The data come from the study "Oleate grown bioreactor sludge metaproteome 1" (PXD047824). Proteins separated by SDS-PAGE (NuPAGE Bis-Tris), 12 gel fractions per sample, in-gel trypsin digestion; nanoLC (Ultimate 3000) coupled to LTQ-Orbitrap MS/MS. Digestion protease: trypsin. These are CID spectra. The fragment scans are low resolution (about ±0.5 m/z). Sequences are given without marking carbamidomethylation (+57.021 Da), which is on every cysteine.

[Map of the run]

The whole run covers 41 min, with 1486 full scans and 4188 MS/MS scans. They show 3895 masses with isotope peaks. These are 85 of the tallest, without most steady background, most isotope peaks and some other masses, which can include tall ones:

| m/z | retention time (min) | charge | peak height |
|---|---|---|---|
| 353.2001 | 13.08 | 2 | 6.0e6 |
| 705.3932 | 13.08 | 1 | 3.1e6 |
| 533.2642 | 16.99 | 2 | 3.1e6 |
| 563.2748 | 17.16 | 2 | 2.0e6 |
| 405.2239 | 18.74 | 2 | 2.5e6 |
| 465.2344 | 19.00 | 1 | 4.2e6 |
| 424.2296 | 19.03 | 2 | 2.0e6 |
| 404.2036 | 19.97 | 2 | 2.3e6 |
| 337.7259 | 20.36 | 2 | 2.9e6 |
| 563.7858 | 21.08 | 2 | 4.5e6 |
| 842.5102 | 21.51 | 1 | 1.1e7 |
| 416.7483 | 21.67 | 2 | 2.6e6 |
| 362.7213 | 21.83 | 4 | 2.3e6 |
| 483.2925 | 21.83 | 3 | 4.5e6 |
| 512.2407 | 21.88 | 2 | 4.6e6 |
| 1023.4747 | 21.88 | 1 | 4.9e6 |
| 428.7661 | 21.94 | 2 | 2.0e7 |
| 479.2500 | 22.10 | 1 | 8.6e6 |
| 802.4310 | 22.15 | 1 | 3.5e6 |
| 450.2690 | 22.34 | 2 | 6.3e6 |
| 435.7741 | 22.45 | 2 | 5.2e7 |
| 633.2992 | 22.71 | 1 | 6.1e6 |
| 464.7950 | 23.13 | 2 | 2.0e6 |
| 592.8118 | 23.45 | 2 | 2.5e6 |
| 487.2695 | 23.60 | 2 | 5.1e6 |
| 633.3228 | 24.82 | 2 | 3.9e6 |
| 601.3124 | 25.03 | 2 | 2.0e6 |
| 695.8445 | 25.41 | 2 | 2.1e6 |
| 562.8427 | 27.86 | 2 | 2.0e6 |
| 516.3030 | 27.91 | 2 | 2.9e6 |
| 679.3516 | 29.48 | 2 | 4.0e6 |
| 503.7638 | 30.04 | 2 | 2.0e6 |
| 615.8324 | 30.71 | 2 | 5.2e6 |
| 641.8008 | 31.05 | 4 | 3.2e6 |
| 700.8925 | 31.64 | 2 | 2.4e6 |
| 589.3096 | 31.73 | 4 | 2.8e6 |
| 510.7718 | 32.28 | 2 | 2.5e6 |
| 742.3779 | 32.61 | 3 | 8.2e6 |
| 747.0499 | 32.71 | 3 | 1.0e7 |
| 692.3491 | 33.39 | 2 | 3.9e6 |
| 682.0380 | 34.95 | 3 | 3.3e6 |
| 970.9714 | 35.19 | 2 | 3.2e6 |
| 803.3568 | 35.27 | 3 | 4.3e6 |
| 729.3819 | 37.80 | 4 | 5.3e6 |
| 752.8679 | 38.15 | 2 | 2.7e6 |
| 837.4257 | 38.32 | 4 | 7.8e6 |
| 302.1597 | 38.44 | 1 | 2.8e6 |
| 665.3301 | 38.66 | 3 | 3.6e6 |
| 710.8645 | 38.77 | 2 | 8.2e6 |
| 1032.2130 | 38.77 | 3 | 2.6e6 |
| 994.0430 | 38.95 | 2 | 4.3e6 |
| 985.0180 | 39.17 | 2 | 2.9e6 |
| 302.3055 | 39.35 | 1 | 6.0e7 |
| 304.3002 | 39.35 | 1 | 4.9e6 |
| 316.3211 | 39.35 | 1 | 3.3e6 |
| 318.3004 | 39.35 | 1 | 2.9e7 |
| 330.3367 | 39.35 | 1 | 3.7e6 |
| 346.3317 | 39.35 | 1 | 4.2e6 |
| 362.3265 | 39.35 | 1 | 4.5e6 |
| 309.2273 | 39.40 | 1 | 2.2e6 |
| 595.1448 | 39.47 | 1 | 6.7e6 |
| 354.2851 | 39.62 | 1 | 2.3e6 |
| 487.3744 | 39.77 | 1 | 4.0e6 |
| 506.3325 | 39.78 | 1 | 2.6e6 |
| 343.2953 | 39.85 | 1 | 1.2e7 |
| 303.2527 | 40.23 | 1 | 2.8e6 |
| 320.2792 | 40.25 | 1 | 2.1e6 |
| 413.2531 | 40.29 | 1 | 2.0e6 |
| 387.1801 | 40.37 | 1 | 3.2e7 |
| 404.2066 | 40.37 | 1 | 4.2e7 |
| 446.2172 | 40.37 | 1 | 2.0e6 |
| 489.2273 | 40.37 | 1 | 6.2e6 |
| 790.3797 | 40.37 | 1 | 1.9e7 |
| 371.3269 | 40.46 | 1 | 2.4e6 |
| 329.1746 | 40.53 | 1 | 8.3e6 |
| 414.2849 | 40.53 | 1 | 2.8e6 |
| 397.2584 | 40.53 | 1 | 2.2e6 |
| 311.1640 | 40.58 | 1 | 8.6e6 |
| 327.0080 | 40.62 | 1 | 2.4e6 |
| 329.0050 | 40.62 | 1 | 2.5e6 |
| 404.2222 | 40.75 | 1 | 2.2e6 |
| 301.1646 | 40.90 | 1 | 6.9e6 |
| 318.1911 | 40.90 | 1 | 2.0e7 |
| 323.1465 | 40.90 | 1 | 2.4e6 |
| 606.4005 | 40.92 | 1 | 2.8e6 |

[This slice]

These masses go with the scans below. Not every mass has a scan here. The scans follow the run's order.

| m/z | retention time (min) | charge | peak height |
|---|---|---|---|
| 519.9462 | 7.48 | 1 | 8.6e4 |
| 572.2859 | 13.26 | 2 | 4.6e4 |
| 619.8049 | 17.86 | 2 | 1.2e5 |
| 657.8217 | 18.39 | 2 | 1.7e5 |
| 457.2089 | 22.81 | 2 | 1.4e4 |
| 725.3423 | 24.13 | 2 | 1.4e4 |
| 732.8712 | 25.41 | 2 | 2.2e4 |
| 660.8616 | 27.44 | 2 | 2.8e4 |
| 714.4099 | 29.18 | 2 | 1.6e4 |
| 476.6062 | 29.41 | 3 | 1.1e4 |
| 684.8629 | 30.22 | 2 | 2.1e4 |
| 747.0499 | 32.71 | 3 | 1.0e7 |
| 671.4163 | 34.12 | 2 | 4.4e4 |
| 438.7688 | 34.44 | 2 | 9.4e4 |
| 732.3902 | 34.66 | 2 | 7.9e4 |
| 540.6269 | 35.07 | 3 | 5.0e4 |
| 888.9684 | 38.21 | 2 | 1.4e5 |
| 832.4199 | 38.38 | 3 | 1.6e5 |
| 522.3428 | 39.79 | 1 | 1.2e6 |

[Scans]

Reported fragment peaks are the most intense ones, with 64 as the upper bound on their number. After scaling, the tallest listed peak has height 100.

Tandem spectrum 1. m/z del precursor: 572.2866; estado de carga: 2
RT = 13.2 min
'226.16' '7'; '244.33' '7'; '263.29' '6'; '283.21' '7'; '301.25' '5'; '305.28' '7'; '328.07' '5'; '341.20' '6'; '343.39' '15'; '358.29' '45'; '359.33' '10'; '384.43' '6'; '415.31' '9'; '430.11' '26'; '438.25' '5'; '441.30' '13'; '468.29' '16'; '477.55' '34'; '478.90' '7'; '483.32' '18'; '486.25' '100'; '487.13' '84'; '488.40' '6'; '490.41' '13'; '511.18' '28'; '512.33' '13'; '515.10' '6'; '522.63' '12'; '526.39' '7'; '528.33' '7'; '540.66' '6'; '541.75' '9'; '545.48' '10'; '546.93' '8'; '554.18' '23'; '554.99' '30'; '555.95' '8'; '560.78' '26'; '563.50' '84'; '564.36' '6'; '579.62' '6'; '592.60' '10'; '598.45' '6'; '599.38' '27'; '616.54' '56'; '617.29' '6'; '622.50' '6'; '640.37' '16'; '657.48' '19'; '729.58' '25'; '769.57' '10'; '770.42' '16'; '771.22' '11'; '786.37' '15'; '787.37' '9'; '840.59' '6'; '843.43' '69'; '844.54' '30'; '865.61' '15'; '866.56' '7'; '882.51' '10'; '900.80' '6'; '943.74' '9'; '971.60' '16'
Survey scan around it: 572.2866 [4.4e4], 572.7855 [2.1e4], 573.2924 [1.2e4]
Proposed sequence: TAQNLEENPK
How sure: 0.99
Could also be: none
Assignments: 226.16 (y2-18); 244.33 (y2); 283.21 (b3-18); 301.25 (b3); 341.20 (y3-17); 358.29 (y3); 359.33 (y3 isotope); 415.31 (b4); 486.25 (y8^2); 528.33 (b5); 563.50 (p-18^2); 598.45 (y5-18); 599.38 (y5-17); 616.54 (y5); 640.37 (b6-17); 657.48 (b6); 729.58 (y6); 769.57 (b7-17); 786.37 (b7); 787.37 (b7 isotope); 843.43 (y7); 844.54 (y7 isotope); 882.51 (b8-18); 971.60 (y8)

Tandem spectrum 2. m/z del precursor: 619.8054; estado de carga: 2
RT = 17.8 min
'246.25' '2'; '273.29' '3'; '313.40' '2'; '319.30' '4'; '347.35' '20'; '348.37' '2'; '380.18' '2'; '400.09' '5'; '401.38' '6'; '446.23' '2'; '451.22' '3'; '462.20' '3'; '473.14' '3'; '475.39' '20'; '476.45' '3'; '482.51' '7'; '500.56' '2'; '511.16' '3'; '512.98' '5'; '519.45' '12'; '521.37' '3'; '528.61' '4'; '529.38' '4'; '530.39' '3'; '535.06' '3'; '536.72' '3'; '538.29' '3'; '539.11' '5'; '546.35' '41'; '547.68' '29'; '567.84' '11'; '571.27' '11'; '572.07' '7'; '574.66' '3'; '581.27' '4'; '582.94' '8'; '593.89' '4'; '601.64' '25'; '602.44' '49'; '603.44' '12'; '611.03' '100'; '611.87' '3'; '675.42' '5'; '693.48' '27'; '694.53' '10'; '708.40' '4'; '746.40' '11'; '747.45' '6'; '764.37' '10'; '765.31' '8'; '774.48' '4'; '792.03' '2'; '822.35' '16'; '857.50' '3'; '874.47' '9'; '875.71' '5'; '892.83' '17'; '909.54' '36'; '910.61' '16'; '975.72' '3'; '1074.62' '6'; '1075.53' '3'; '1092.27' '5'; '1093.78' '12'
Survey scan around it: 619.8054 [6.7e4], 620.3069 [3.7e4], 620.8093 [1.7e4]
Proposed sequence: GSGQSEFAQTVK
How sure: 0.99
Could also be: none
Assignments: 246.25 (y2); 347.35 (y3); 475.39 (y4); 476.45 (y4 isotope); 519.45 (y9^2); 546.35 (b6 or y5); 611.03 (p-18^2); 693.48 (y6); 694.53 (y6 isotope); 746.40 (b8-18); 764.37 (b8); 874.47 (b9-18); 909.54 (y8); 910.61 (y8 isotope); 1074.62 (b11-18)

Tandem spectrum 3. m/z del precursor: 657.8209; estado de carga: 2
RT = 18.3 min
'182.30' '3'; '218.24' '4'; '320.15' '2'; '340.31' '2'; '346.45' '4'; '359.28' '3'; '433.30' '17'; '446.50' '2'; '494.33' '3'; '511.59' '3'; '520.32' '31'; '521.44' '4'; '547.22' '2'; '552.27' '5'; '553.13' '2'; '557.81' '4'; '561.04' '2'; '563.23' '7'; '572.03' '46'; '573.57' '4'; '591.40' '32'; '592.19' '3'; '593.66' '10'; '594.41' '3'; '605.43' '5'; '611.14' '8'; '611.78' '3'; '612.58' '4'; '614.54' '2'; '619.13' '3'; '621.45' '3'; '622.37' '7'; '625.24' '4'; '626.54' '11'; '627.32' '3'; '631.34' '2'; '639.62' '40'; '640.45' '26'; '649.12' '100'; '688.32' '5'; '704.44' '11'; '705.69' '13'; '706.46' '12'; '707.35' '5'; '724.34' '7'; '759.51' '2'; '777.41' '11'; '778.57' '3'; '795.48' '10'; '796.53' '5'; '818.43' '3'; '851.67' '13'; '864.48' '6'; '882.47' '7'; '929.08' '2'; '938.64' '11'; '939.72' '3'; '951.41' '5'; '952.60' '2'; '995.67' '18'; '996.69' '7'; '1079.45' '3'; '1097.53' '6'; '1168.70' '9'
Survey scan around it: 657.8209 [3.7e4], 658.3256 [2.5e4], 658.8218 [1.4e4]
Proposed sequence: ATM[Oxidation]GSFIASSQAK
How sure: 0.99
Could also be: none
Assignments: 218.24 (y2); 320.15 (b3); 359.28 (b4-18); 433.30 (y4); 520.32 (y5); 521.44 (y5 isotope); 572.03 (y11^2); 591.40 (y6); 622.37 (y12^2); 649.12 (p-18^2); 704.44 (y7); 724.34 (b7); 777.41 (b8-18); 778.57 (b8-18 isotope); 795.48 (b8); 796.53 (b8 isotope); 851.67 (y8); 864.48 (b9-18); 882.47 (b9); 938.64 (y9); 939.72 (y9 isotope); 951.41 (b10-18); 952.60 (b10-18 isotope); 995.67 (y10); 996.69 (y10 isotope); 1079.45 (b11-18); 1097.53 (b11); 1168.70 (b12)

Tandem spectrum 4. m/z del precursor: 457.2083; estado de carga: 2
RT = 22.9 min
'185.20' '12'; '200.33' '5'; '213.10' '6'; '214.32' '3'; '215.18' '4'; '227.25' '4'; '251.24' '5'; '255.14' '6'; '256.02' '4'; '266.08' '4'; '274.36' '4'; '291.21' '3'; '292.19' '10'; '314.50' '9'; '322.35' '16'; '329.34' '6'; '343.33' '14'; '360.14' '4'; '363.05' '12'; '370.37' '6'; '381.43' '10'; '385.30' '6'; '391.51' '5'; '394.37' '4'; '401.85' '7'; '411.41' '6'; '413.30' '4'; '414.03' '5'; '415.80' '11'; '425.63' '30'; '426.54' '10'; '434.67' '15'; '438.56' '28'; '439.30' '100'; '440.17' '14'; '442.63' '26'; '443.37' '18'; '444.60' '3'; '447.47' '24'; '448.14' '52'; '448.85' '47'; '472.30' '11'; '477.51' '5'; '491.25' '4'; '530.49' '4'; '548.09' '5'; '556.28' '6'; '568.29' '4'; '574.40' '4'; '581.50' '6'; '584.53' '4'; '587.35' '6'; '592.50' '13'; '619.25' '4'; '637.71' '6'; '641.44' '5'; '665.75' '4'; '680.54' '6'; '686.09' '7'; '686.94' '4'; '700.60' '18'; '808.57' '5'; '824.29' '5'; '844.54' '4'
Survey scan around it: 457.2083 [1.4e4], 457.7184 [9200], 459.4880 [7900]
Proposed sequence: no peptide assigned

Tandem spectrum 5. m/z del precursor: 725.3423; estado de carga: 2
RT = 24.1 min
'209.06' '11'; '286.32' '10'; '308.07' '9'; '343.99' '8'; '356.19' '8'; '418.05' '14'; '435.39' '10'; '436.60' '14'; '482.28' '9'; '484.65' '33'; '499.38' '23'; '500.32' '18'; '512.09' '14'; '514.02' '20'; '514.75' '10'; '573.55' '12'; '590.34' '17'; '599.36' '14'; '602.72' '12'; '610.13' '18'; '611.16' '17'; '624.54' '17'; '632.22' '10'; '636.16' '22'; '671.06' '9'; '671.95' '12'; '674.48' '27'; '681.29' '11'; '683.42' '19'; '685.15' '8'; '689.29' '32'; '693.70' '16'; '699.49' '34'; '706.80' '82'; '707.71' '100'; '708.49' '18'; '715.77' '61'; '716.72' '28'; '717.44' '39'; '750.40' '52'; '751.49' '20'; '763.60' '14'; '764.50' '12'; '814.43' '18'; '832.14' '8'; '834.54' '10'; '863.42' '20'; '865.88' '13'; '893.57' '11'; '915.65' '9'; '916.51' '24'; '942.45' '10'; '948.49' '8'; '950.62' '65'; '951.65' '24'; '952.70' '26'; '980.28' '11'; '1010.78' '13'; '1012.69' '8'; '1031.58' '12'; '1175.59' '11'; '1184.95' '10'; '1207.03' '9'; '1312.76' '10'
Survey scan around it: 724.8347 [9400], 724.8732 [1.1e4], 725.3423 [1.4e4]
Proposed sequence: GEVNVSLGCDGSVR with an M+1 precursor
How sure: 0.99
Could also be: none
Assignments: 286.32 (b3); 482.28 (b5-17); 499.38 (b5); 699.49 (b7); 715.77 (p-18^2); 750.40 (y7); 751.49 (y7 isotope); 863.42 (y8); 916.51 (b9); 950.62 (y9); 951.65 (y9 isotope); 1031.58 (b10); 1175.59 (b12)

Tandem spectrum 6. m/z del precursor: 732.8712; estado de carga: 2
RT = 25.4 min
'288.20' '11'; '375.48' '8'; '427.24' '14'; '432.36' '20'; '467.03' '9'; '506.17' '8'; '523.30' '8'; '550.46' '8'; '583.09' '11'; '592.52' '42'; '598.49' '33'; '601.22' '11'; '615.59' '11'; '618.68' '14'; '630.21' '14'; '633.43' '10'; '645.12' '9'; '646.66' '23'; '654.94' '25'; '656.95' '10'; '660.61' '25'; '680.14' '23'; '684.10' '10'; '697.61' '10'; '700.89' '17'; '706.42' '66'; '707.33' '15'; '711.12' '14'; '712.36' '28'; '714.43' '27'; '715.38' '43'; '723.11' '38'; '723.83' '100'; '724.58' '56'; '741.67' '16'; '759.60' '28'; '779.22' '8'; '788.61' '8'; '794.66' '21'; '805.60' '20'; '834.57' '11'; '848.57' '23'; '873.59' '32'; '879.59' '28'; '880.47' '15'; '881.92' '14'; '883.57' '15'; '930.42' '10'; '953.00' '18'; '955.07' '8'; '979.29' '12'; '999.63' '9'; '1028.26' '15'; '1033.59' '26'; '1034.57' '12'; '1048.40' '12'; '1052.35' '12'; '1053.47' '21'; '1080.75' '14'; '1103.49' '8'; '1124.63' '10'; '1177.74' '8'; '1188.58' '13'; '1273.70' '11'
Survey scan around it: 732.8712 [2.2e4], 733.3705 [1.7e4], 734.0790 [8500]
Proposed sequence: GVLAATM[Oxidation]VNCGSLR
How sure: 0.99
Could also be: none
Assignments: 288.20 (y2); 375.48 (y3); 432.36 (y4); 592.52 (y5); 598.49 (y11^2); 654.94 (y12^2); 660.61 (b7); 706.42 (y6); 707.33 (y6 isotope); 723.83 (p-18^2); 741.67 (b8-18); 759.60 (b8); 805.60 (y7); 873.59 (b9); 1033.59 (b10); 1034.57 (b10 isotope); 1053.47 (y9); 1124.63 (y10); 1177.74 (b12); 1273.70 (b13-17)

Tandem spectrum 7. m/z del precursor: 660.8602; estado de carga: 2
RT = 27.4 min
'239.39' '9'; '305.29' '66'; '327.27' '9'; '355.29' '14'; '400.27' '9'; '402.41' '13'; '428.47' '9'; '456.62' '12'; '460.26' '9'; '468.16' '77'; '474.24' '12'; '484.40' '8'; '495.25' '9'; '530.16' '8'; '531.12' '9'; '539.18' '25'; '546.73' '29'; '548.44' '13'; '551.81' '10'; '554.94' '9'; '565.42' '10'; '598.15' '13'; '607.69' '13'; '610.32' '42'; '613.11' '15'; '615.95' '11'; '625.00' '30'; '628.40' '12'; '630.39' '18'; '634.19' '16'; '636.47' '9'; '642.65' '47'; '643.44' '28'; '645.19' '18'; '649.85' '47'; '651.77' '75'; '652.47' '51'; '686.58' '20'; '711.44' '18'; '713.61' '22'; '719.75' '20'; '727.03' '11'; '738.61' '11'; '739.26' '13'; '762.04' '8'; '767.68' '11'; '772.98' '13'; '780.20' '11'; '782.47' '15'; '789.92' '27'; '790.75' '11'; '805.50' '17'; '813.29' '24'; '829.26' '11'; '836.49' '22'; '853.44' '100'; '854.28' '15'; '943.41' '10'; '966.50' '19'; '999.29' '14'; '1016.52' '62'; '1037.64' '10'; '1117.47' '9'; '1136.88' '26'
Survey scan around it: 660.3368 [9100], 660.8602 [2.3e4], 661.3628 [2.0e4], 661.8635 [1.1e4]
Proposed sequence: AIVALNEAAYTGK
How sure: 0.99
Could also be: none
Assignments: 305.29 (y3); 327.27 (a4); 355.29 (b4); 468.16 (y4); 539.18 (y5); 565.42 (b6-17); 610.32 (y6); 651.77 (p-18^2); 711.44 (b7); 739.26 (y7); 782.47 (b8); 836.49 (b9-17); 853.44 (y8); 854.28 (y8 isotope); 966.50 (y9); 1016.52 (b10); 1037.64 (y10)

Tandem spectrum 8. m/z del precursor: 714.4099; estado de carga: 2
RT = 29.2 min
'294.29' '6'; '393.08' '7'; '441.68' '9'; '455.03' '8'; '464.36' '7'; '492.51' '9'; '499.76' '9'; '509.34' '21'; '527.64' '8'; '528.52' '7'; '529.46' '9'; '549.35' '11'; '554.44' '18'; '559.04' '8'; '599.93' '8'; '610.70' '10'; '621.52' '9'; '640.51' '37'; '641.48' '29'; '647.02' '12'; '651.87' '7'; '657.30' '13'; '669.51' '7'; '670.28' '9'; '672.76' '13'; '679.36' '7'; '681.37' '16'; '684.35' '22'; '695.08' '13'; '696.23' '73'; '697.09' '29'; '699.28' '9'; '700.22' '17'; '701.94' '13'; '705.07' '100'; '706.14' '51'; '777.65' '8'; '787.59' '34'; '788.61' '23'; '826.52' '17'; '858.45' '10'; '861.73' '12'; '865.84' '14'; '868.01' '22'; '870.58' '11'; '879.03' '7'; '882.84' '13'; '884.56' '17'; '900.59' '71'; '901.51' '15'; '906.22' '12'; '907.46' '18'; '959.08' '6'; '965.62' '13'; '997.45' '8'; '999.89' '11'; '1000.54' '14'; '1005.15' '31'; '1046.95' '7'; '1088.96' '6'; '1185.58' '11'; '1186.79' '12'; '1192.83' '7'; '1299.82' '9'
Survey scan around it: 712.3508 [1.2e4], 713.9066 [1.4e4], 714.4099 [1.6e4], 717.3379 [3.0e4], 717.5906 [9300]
Proposed sequence: KIVSVIFSYTN[Deamidated]R
How sure: 0.45
Could also be: KIVSVIFSYTNR with an M+1 precursor, probability 0.05
Deamidation and a 13C precursor both add about 1 Da.
Assignments for the first candidate: 509.34 (b5-18); 554.44 (y4); 640.51 (b6); 705.07 (p-18^2); 787.59 (b7); 901.51 (y7); 1000.54 (y8); 1186.79 (y10); 1299.82 (y11)

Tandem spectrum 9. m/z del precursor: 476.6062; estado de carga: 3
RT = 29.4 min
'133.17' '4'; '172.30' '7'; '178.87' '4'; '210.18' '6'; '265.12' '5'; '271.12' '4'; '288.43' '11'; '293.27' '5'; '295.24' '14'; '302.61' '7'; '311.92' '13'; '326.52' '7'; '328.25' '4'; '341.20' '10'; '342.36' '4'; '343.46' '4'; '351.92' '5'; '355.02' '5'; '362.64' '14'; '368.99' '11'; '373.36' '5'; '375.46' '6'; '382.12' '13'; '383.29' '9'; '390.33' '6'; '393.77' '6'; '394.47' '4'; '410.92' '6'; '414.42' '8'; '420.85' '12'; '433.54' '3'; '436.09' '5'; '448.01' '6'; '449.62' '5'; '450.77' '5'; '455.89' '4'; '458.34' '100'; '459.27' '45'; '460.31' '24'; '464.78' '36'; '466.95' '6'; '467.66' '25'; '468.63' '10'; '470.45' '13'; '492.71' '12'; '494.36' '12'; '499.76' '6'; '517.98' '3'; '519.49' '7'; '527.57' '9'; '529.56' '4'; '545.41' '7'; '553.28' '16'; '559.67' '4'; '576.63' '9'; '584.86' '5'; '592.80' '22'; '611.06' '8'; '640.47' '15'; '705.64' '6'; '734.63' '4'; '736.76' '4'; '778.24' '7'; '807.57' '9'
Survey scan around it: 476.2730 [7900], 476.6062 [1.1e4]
Proposed sequence: unidentified

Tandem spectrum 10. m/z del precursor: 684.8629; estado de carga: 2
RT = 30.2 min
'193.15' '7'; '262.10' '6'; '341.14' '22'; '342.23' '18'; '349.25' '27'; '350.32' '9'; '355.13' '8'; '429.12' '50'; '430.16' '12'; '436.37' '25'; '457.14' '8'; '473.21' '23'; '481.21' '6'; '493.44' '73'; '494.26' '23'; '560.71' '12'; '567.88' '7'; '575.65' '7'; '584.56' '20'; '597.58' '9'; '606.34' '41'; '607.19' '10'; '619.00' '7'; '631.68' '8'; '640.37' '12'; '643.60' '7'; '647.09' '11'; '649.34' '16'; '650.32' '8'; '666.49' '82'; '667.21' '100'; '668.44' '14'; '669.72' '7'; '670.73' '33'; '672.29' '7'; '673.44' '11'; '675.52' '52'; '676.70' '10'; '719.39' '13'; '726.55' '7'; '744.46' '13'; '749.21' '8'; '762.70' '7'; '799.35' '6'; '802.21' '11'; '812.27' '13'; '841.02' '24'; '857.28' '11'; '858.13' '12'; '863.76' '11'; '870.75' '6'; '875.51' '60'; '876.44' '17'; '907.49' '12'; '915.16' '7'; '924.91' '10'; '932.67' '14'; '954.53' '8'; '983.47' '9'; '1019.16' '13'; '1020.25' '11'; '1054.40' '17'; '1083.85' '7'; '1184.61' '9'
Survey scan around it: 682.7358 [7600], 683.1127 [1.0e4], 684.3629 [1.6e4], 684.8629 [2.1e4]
Proposed sequence: SLIM[Oxidation]STLLGSSSR with an M+1 precursor
How sure: 0.99
Could also be: none
Assignments: 262.10 (y2); 349.25 (y3); 350.32 (y3 isotope); 436.37 (y4); 493.44 (y5); 494.26 (y5 isotope); 584.56 (y11^2); 606.34 (y6); 607.19 (y6 isotope); 649.34 (b6); 650.32 (b6 isotope); 675.52 (p-18^2); 719.39 (y7); 744.46 (b7-18); 875.51 (b8); 876.44 (b8 isotope); 907.49 (y9); 932.67 (b9); 1054.40 (y10)

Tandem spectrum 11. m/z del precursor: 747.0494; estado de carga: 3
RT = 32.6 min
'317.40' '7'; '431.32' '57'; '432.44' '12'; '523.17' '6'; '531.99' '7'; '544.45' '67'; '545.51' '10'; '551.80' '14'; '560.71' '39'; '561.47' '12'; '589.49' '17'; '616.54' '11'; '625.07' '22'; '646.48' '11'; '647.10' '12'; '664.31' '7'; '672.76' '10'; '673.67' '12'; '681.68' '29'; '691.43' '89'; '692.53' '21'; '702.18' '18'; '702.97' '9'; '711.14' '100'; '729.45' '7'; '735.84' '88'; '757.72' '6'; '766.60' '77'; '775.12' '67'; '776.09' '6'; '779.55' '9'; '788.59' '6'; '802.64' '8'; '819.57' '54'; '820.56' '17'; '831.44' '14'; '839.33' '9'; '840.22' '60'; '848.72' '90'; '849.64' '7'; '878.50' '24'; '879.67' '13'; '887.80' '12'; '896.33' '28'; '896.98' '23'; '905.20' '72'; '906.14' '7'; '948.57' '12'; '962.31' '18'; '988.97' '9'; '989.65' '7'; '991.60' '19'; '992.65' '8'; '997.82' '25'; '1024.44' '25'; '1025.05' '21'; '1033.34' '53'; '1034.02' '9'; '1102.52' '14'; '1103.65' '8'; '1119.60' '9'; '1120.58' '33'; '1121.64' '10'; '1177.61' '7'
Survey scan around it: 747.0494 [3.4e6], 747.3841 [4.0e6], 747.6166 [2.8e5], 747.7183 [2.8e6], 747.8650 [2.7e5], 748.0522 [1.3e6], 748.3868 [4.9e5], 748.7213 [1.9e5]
Proposed sequence: unidentified

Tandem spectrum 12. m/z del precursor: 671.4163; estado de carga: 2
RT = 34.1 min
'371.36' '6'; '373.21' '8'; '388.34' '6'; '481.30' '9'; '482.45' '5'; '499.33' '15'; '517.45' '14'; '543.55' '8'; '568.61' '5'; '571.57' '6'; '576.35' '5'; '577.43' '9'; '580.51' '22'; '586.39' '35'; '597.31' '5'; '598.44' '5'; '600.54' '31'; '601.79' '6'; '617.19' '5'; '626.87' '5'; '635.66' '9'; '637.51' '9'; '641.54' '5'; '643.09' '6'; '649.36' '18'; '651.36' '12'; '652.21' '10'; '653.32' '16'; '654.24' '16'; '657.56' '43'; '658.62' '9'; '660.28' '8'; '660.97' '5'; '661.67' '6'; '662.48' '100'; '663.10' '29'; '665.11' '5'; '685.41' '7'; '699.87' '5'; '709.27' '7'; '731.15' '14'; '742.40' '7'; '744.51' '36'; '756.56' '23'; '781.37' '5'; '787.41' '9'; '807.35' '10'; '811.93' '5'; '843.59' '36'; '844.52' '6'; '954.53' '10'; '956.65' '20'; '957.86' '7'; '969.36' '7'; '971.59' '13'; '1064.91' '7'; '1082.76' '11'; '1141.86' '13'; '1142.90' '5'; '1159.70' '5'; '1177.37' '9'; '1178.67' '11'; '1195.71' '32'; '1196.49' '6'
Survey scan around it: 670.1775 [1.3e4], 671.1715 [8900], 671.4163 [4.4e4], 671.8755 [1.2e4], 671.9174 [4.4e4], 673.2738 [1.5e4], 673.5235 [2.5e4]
Proposed sequence: AVGGTLSVGGGLLLK
How sure: 0.90
Could also be: none
Assignments: 373.21 (y3); 481.30 (b6-18); 499.33 (b6); 543.55 (y5); 577.43 (y13-18^2); 586.39 (b7); 600.54 (y6); 657.56 (y7); 658.62 (y7 isotope); 662.48 (p-18^2); 685.41 (b8); 742.40 (b9); 756.56 (y8); 843.59 (y9); 844.52 (y9 isotope); 956.65 (y10); 1082.76 (b13); 1195.71 (b14)

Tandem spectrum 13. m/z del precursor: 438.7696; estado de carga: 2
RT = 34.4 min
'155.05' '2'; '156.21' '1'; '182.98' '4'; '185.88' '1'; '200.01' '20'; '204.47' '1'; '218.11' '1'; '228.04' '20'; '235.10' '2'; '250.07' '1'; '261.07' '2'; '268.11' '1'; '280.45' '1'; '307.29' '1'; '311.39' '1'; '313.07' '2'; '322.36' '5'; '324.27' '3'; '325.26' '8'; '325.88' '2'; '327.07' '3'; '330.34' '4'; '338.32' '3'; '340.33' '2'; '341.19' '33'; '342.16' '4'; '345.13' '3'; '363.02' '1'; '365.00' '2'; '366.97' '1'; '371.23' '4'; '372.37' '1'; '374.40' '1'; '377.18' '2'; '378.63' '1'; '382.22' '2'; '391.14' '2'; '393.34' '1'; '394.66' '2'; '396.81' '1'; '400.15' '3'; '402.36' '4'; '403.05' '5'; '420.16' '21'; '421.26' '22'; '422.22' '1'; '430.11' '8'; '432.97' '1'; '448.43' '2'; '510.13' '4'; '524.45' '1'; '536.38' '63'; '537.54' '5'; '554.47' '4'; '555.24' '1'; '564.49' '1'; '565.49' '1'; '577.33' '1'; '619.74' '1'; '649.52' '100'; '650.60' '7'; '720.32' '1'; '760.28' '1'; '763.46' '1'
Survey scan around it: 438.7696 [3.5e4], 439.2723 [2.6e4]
Proposed sequence: no peptide assigned

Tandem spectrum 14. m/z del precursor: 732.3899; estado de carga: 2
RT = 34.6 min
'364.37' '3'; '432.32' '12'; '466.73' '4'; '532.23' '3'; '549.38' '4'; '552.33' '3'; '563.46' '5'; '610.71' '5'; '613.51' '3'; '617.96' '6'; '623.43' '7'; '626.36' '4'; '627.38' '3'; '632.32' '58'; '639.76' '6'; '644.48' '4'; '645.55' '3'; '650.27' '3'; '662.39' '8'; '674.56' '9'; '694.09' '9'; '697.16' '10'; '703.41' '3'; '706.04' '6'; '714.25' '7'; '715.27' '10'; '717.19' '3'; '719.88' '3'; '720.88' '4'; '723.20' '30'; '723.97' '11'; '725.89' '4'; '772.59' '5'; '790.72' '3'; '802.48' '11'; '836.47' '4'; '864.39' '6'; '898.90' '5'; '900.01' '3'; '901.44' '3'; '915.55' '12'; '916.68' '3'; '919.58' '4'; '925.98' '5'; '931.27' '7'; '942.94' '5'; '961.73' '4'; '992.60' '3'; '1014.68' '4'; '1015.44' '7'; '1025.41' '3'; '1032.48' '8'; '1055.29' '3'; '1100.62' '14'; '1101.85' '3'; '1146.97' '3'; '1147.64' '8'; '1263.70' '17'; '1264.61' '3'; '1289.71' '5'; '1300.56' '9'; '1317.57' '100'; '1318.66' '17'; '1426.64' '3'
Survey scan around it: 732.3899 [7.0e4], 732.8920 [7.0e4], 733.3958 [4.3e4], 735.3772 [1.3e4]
Proposed sequence: TVYNALQEIDGIK
How sure: 0.98
Could also be: none
Assignments: 364.37 (b3); 432.32 (y4); 532.23 (b5-17); 549.38 (b5); 632.32 (y11^2); 644.48 (b6-18); 662.39 (b6); 674.56 (y6); 723.20 (p-18^2); 772.59 (b7-18); 802.48 (y7); 901.44 (b8-18); 915.55 (y8); 916.68 (y8 isotope); 919.58 (b8); 1014.68 (b9-18); 1032.48 (b9); 1100.62 (y10); 1147.64 (b10); 1263.70 (y11); 1264.61 (y11 isotope); 1289.71 (a12); 1300.56 (b12-17); 1317.57 (b12); 1318.66 (b12 isotope)

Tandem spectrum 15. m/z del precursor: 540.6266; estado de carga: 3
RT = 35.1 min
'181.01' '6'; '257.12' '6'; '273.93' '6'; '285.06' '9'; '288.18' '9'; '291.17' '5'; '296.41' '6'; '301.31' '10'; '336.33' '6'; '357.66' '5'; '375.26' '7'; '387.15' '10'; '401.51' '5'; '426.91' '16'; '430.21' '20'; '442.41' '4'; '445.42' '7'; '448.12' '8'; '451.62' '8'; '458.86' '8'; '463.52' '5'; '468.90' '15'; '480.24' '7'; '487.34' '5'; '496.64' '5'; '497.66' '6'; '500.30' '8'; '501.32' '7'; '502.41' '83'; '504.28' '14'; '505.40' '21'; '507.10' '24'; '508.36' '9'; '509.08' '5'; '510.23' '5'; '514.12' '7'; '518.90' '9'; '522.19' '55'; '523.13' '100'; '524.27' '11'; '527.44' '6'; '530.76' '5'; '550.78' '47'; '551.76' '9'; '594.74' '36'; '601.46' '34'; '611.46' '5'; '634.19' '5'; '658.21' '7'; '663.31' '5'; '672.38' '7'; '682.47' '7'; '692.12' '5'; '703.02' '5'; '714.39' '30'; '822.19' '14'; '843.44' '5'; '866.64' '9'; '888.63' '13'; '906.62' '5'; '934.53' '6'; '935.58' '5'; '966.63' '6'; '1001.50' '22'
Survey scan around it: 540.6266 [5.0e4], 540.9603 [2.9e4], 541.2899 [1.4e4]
Proposed sequence: EFGVTKDEIVDVLR
How sure: 0.99
Could also be: none
Assignments: 288.18 (y2); 301.31 (y5^2); 387.15 (y3); 502.41 (y4); 550.78 (b10-18^2); 594.74 (y10^2); 601.46 (y5); 672.38 (y12^2); 714.39 (y6); 843.44 (y7); 1001.50 (b9-18)

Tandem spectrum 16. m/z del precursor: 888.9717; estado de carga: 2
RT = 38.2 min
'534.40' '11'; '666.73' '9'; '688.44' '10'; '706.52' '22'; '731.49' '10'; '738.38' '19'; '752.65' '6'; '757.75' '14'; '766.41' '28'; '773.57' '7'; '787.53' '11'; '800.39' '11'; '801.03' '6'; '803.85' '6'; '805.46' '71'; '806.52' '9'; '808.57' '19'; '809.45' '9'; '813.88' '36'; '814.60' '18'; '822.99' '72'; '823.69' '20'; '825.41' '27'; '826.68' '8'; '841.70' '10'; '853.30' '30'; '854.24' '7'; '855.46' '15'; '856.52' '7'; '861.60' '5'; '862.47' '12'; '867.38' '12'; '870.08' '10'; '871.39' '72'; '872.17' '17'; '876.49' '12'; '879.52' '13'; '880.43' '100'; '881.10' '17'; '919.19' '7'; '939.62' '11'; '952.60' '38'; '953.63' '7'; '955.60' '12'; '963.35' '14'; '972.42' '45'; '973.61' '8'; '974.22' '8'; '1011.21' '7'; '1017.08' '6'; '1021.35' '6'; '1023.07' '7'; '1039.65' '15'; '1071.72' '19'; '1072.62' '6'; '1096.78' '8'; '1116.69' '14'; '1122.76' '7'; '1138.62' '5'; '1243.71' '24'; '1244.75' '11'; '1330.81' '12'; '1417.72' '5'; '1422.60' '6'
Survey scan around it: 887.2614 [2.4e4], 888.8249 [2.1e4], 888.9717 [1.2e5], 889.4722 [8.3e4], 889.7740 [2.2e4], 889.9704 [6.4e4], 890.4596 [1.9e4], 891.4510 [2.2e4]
Proposed sequence: IGAIHTIVFSGFSSGGLN
How sure: 0.99
Could also be: none
Assignments: 534.40 (y6); 688.44 (b7-18); 706.52 (b7); 738.38 (y8); 766.41 (b16^2); 787.53 (b8-18); 803.85 (y16^2); 805.46 (b8); 806.52 (b8 isotope); 822.99 (b17^2); 825.41 (y9); 880.43 (p-18^2); 952.60 (b9); 953.63 (b9 isotope); 972.42 (y10); 973.61 (y10 isotope); 1039.65 (b10); 1096.78 (b11); 1243.71 (b12); 1244.75 (b12 isotope); 1330.81 (b13); 1417.72 (b14); 1422.60 (y14)

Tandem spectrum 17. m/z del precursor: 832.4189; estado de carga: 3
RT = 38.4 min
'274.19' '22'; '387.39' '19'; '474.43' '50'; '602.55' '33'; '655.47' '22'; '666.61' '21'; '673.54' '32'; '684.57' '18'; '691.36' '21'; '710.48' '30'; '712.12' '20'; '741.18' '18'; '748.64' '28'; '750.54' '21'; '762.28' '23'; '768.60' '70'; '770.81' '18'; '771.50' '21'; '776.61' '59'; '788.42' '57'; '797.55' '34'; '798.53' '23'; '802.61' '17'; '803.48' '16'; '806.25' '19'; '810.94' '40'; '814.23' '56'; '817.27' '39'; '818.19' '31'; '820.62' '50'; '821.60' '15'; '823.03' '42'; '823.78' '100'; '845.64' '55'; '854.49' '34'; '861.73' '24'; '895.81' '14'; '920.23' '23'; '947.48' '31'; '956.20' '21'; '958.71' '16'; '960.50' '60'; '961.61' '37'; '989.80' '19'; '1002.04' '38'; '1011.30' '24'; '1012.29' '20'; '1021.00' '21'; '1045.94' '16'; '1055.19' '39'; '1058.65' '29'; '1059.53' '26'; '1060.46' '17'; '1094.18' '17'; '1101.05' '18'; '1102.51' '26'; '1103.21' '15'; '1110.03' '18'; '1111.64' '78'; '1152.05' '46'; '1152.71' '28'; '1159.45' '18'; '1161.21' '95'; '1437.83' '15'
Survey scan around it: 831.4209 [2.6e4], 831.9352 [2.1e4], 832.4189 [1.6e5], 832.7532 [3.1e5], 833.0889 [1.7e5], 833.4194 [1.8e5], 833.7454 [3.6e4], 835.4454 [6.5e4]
Proposed sequence: IYQIDDLVGM[Oxidation]TTAGGVGDAQSLVR
How sure: 0.99
Could also be: none
Assignments: 274.19 (y2); 387.39 (y3); 474.43 (y4); 602.55 (y5); 655.47 (y6-18); 666.61 (y14^2); 673.54 (y6); 710.48 (b13-18^2); 768.60 (y16^2); 771.50 (y7-17); 776.61 (b15^2); 788.42 (y7); 845.64 (y8); 854.49 (b17^2); 861.73 (b7); 947.48 (b19^2); 960.50 (b8); 961.61 (b8 isotope); 989.80 (y20^2); 1045.94 (y21^2 or b21-18^2); 1055.19 (b21^2); 1058.65 (y11); 1110.03 (y22^2); 1111.64 (b22^2); 1161.21 (b23^2); 1437.83 (b13)

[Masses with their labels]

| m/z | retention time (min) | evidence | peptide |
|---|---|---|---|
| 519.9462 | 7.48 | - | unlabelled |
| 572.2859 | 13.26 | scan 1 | TAQNLEENPK |
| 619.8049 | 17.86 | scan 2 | GSGQSEFAQTVK |
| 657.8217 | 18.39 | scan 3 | ATM[Oxidation]GSFIASSQAK |
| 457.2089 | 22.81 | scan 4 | unlabelled |
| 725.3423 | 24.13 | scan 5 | GEVNVSLGCDGSVR with an M+1 precursor |
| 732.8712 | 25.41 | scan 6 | GVLAATM[Oxidation]VNCGSLR |
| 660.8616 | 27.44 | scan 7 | AIVALNEAAYTGK |
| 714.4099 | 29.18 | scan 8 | KIVSVIFSYTN[Deamidated]R (only a guess) |
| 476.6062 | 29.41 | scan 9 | unlabelled |
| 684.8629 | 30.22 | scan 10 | SLIM[Oxidation]STLLGSSSR with an M+1 precursor |
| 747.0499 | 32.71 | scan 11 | unlabelled |
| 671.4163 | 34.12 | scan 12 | AVGGTLSVGGGLLLK |
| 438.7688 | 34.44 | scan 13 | unlabelled |
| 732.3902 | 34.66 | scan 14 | TVYNALQEIDGIK |
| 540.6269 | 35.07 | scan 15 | EFGVTKDEIVDVLR |
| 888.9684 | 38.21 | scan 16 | IGAIHTIVFSGFSSGGLN |
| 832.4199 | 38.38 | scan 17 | IYQIDDLVGM[Oxidation]TTAGGVGDAQSLVR |
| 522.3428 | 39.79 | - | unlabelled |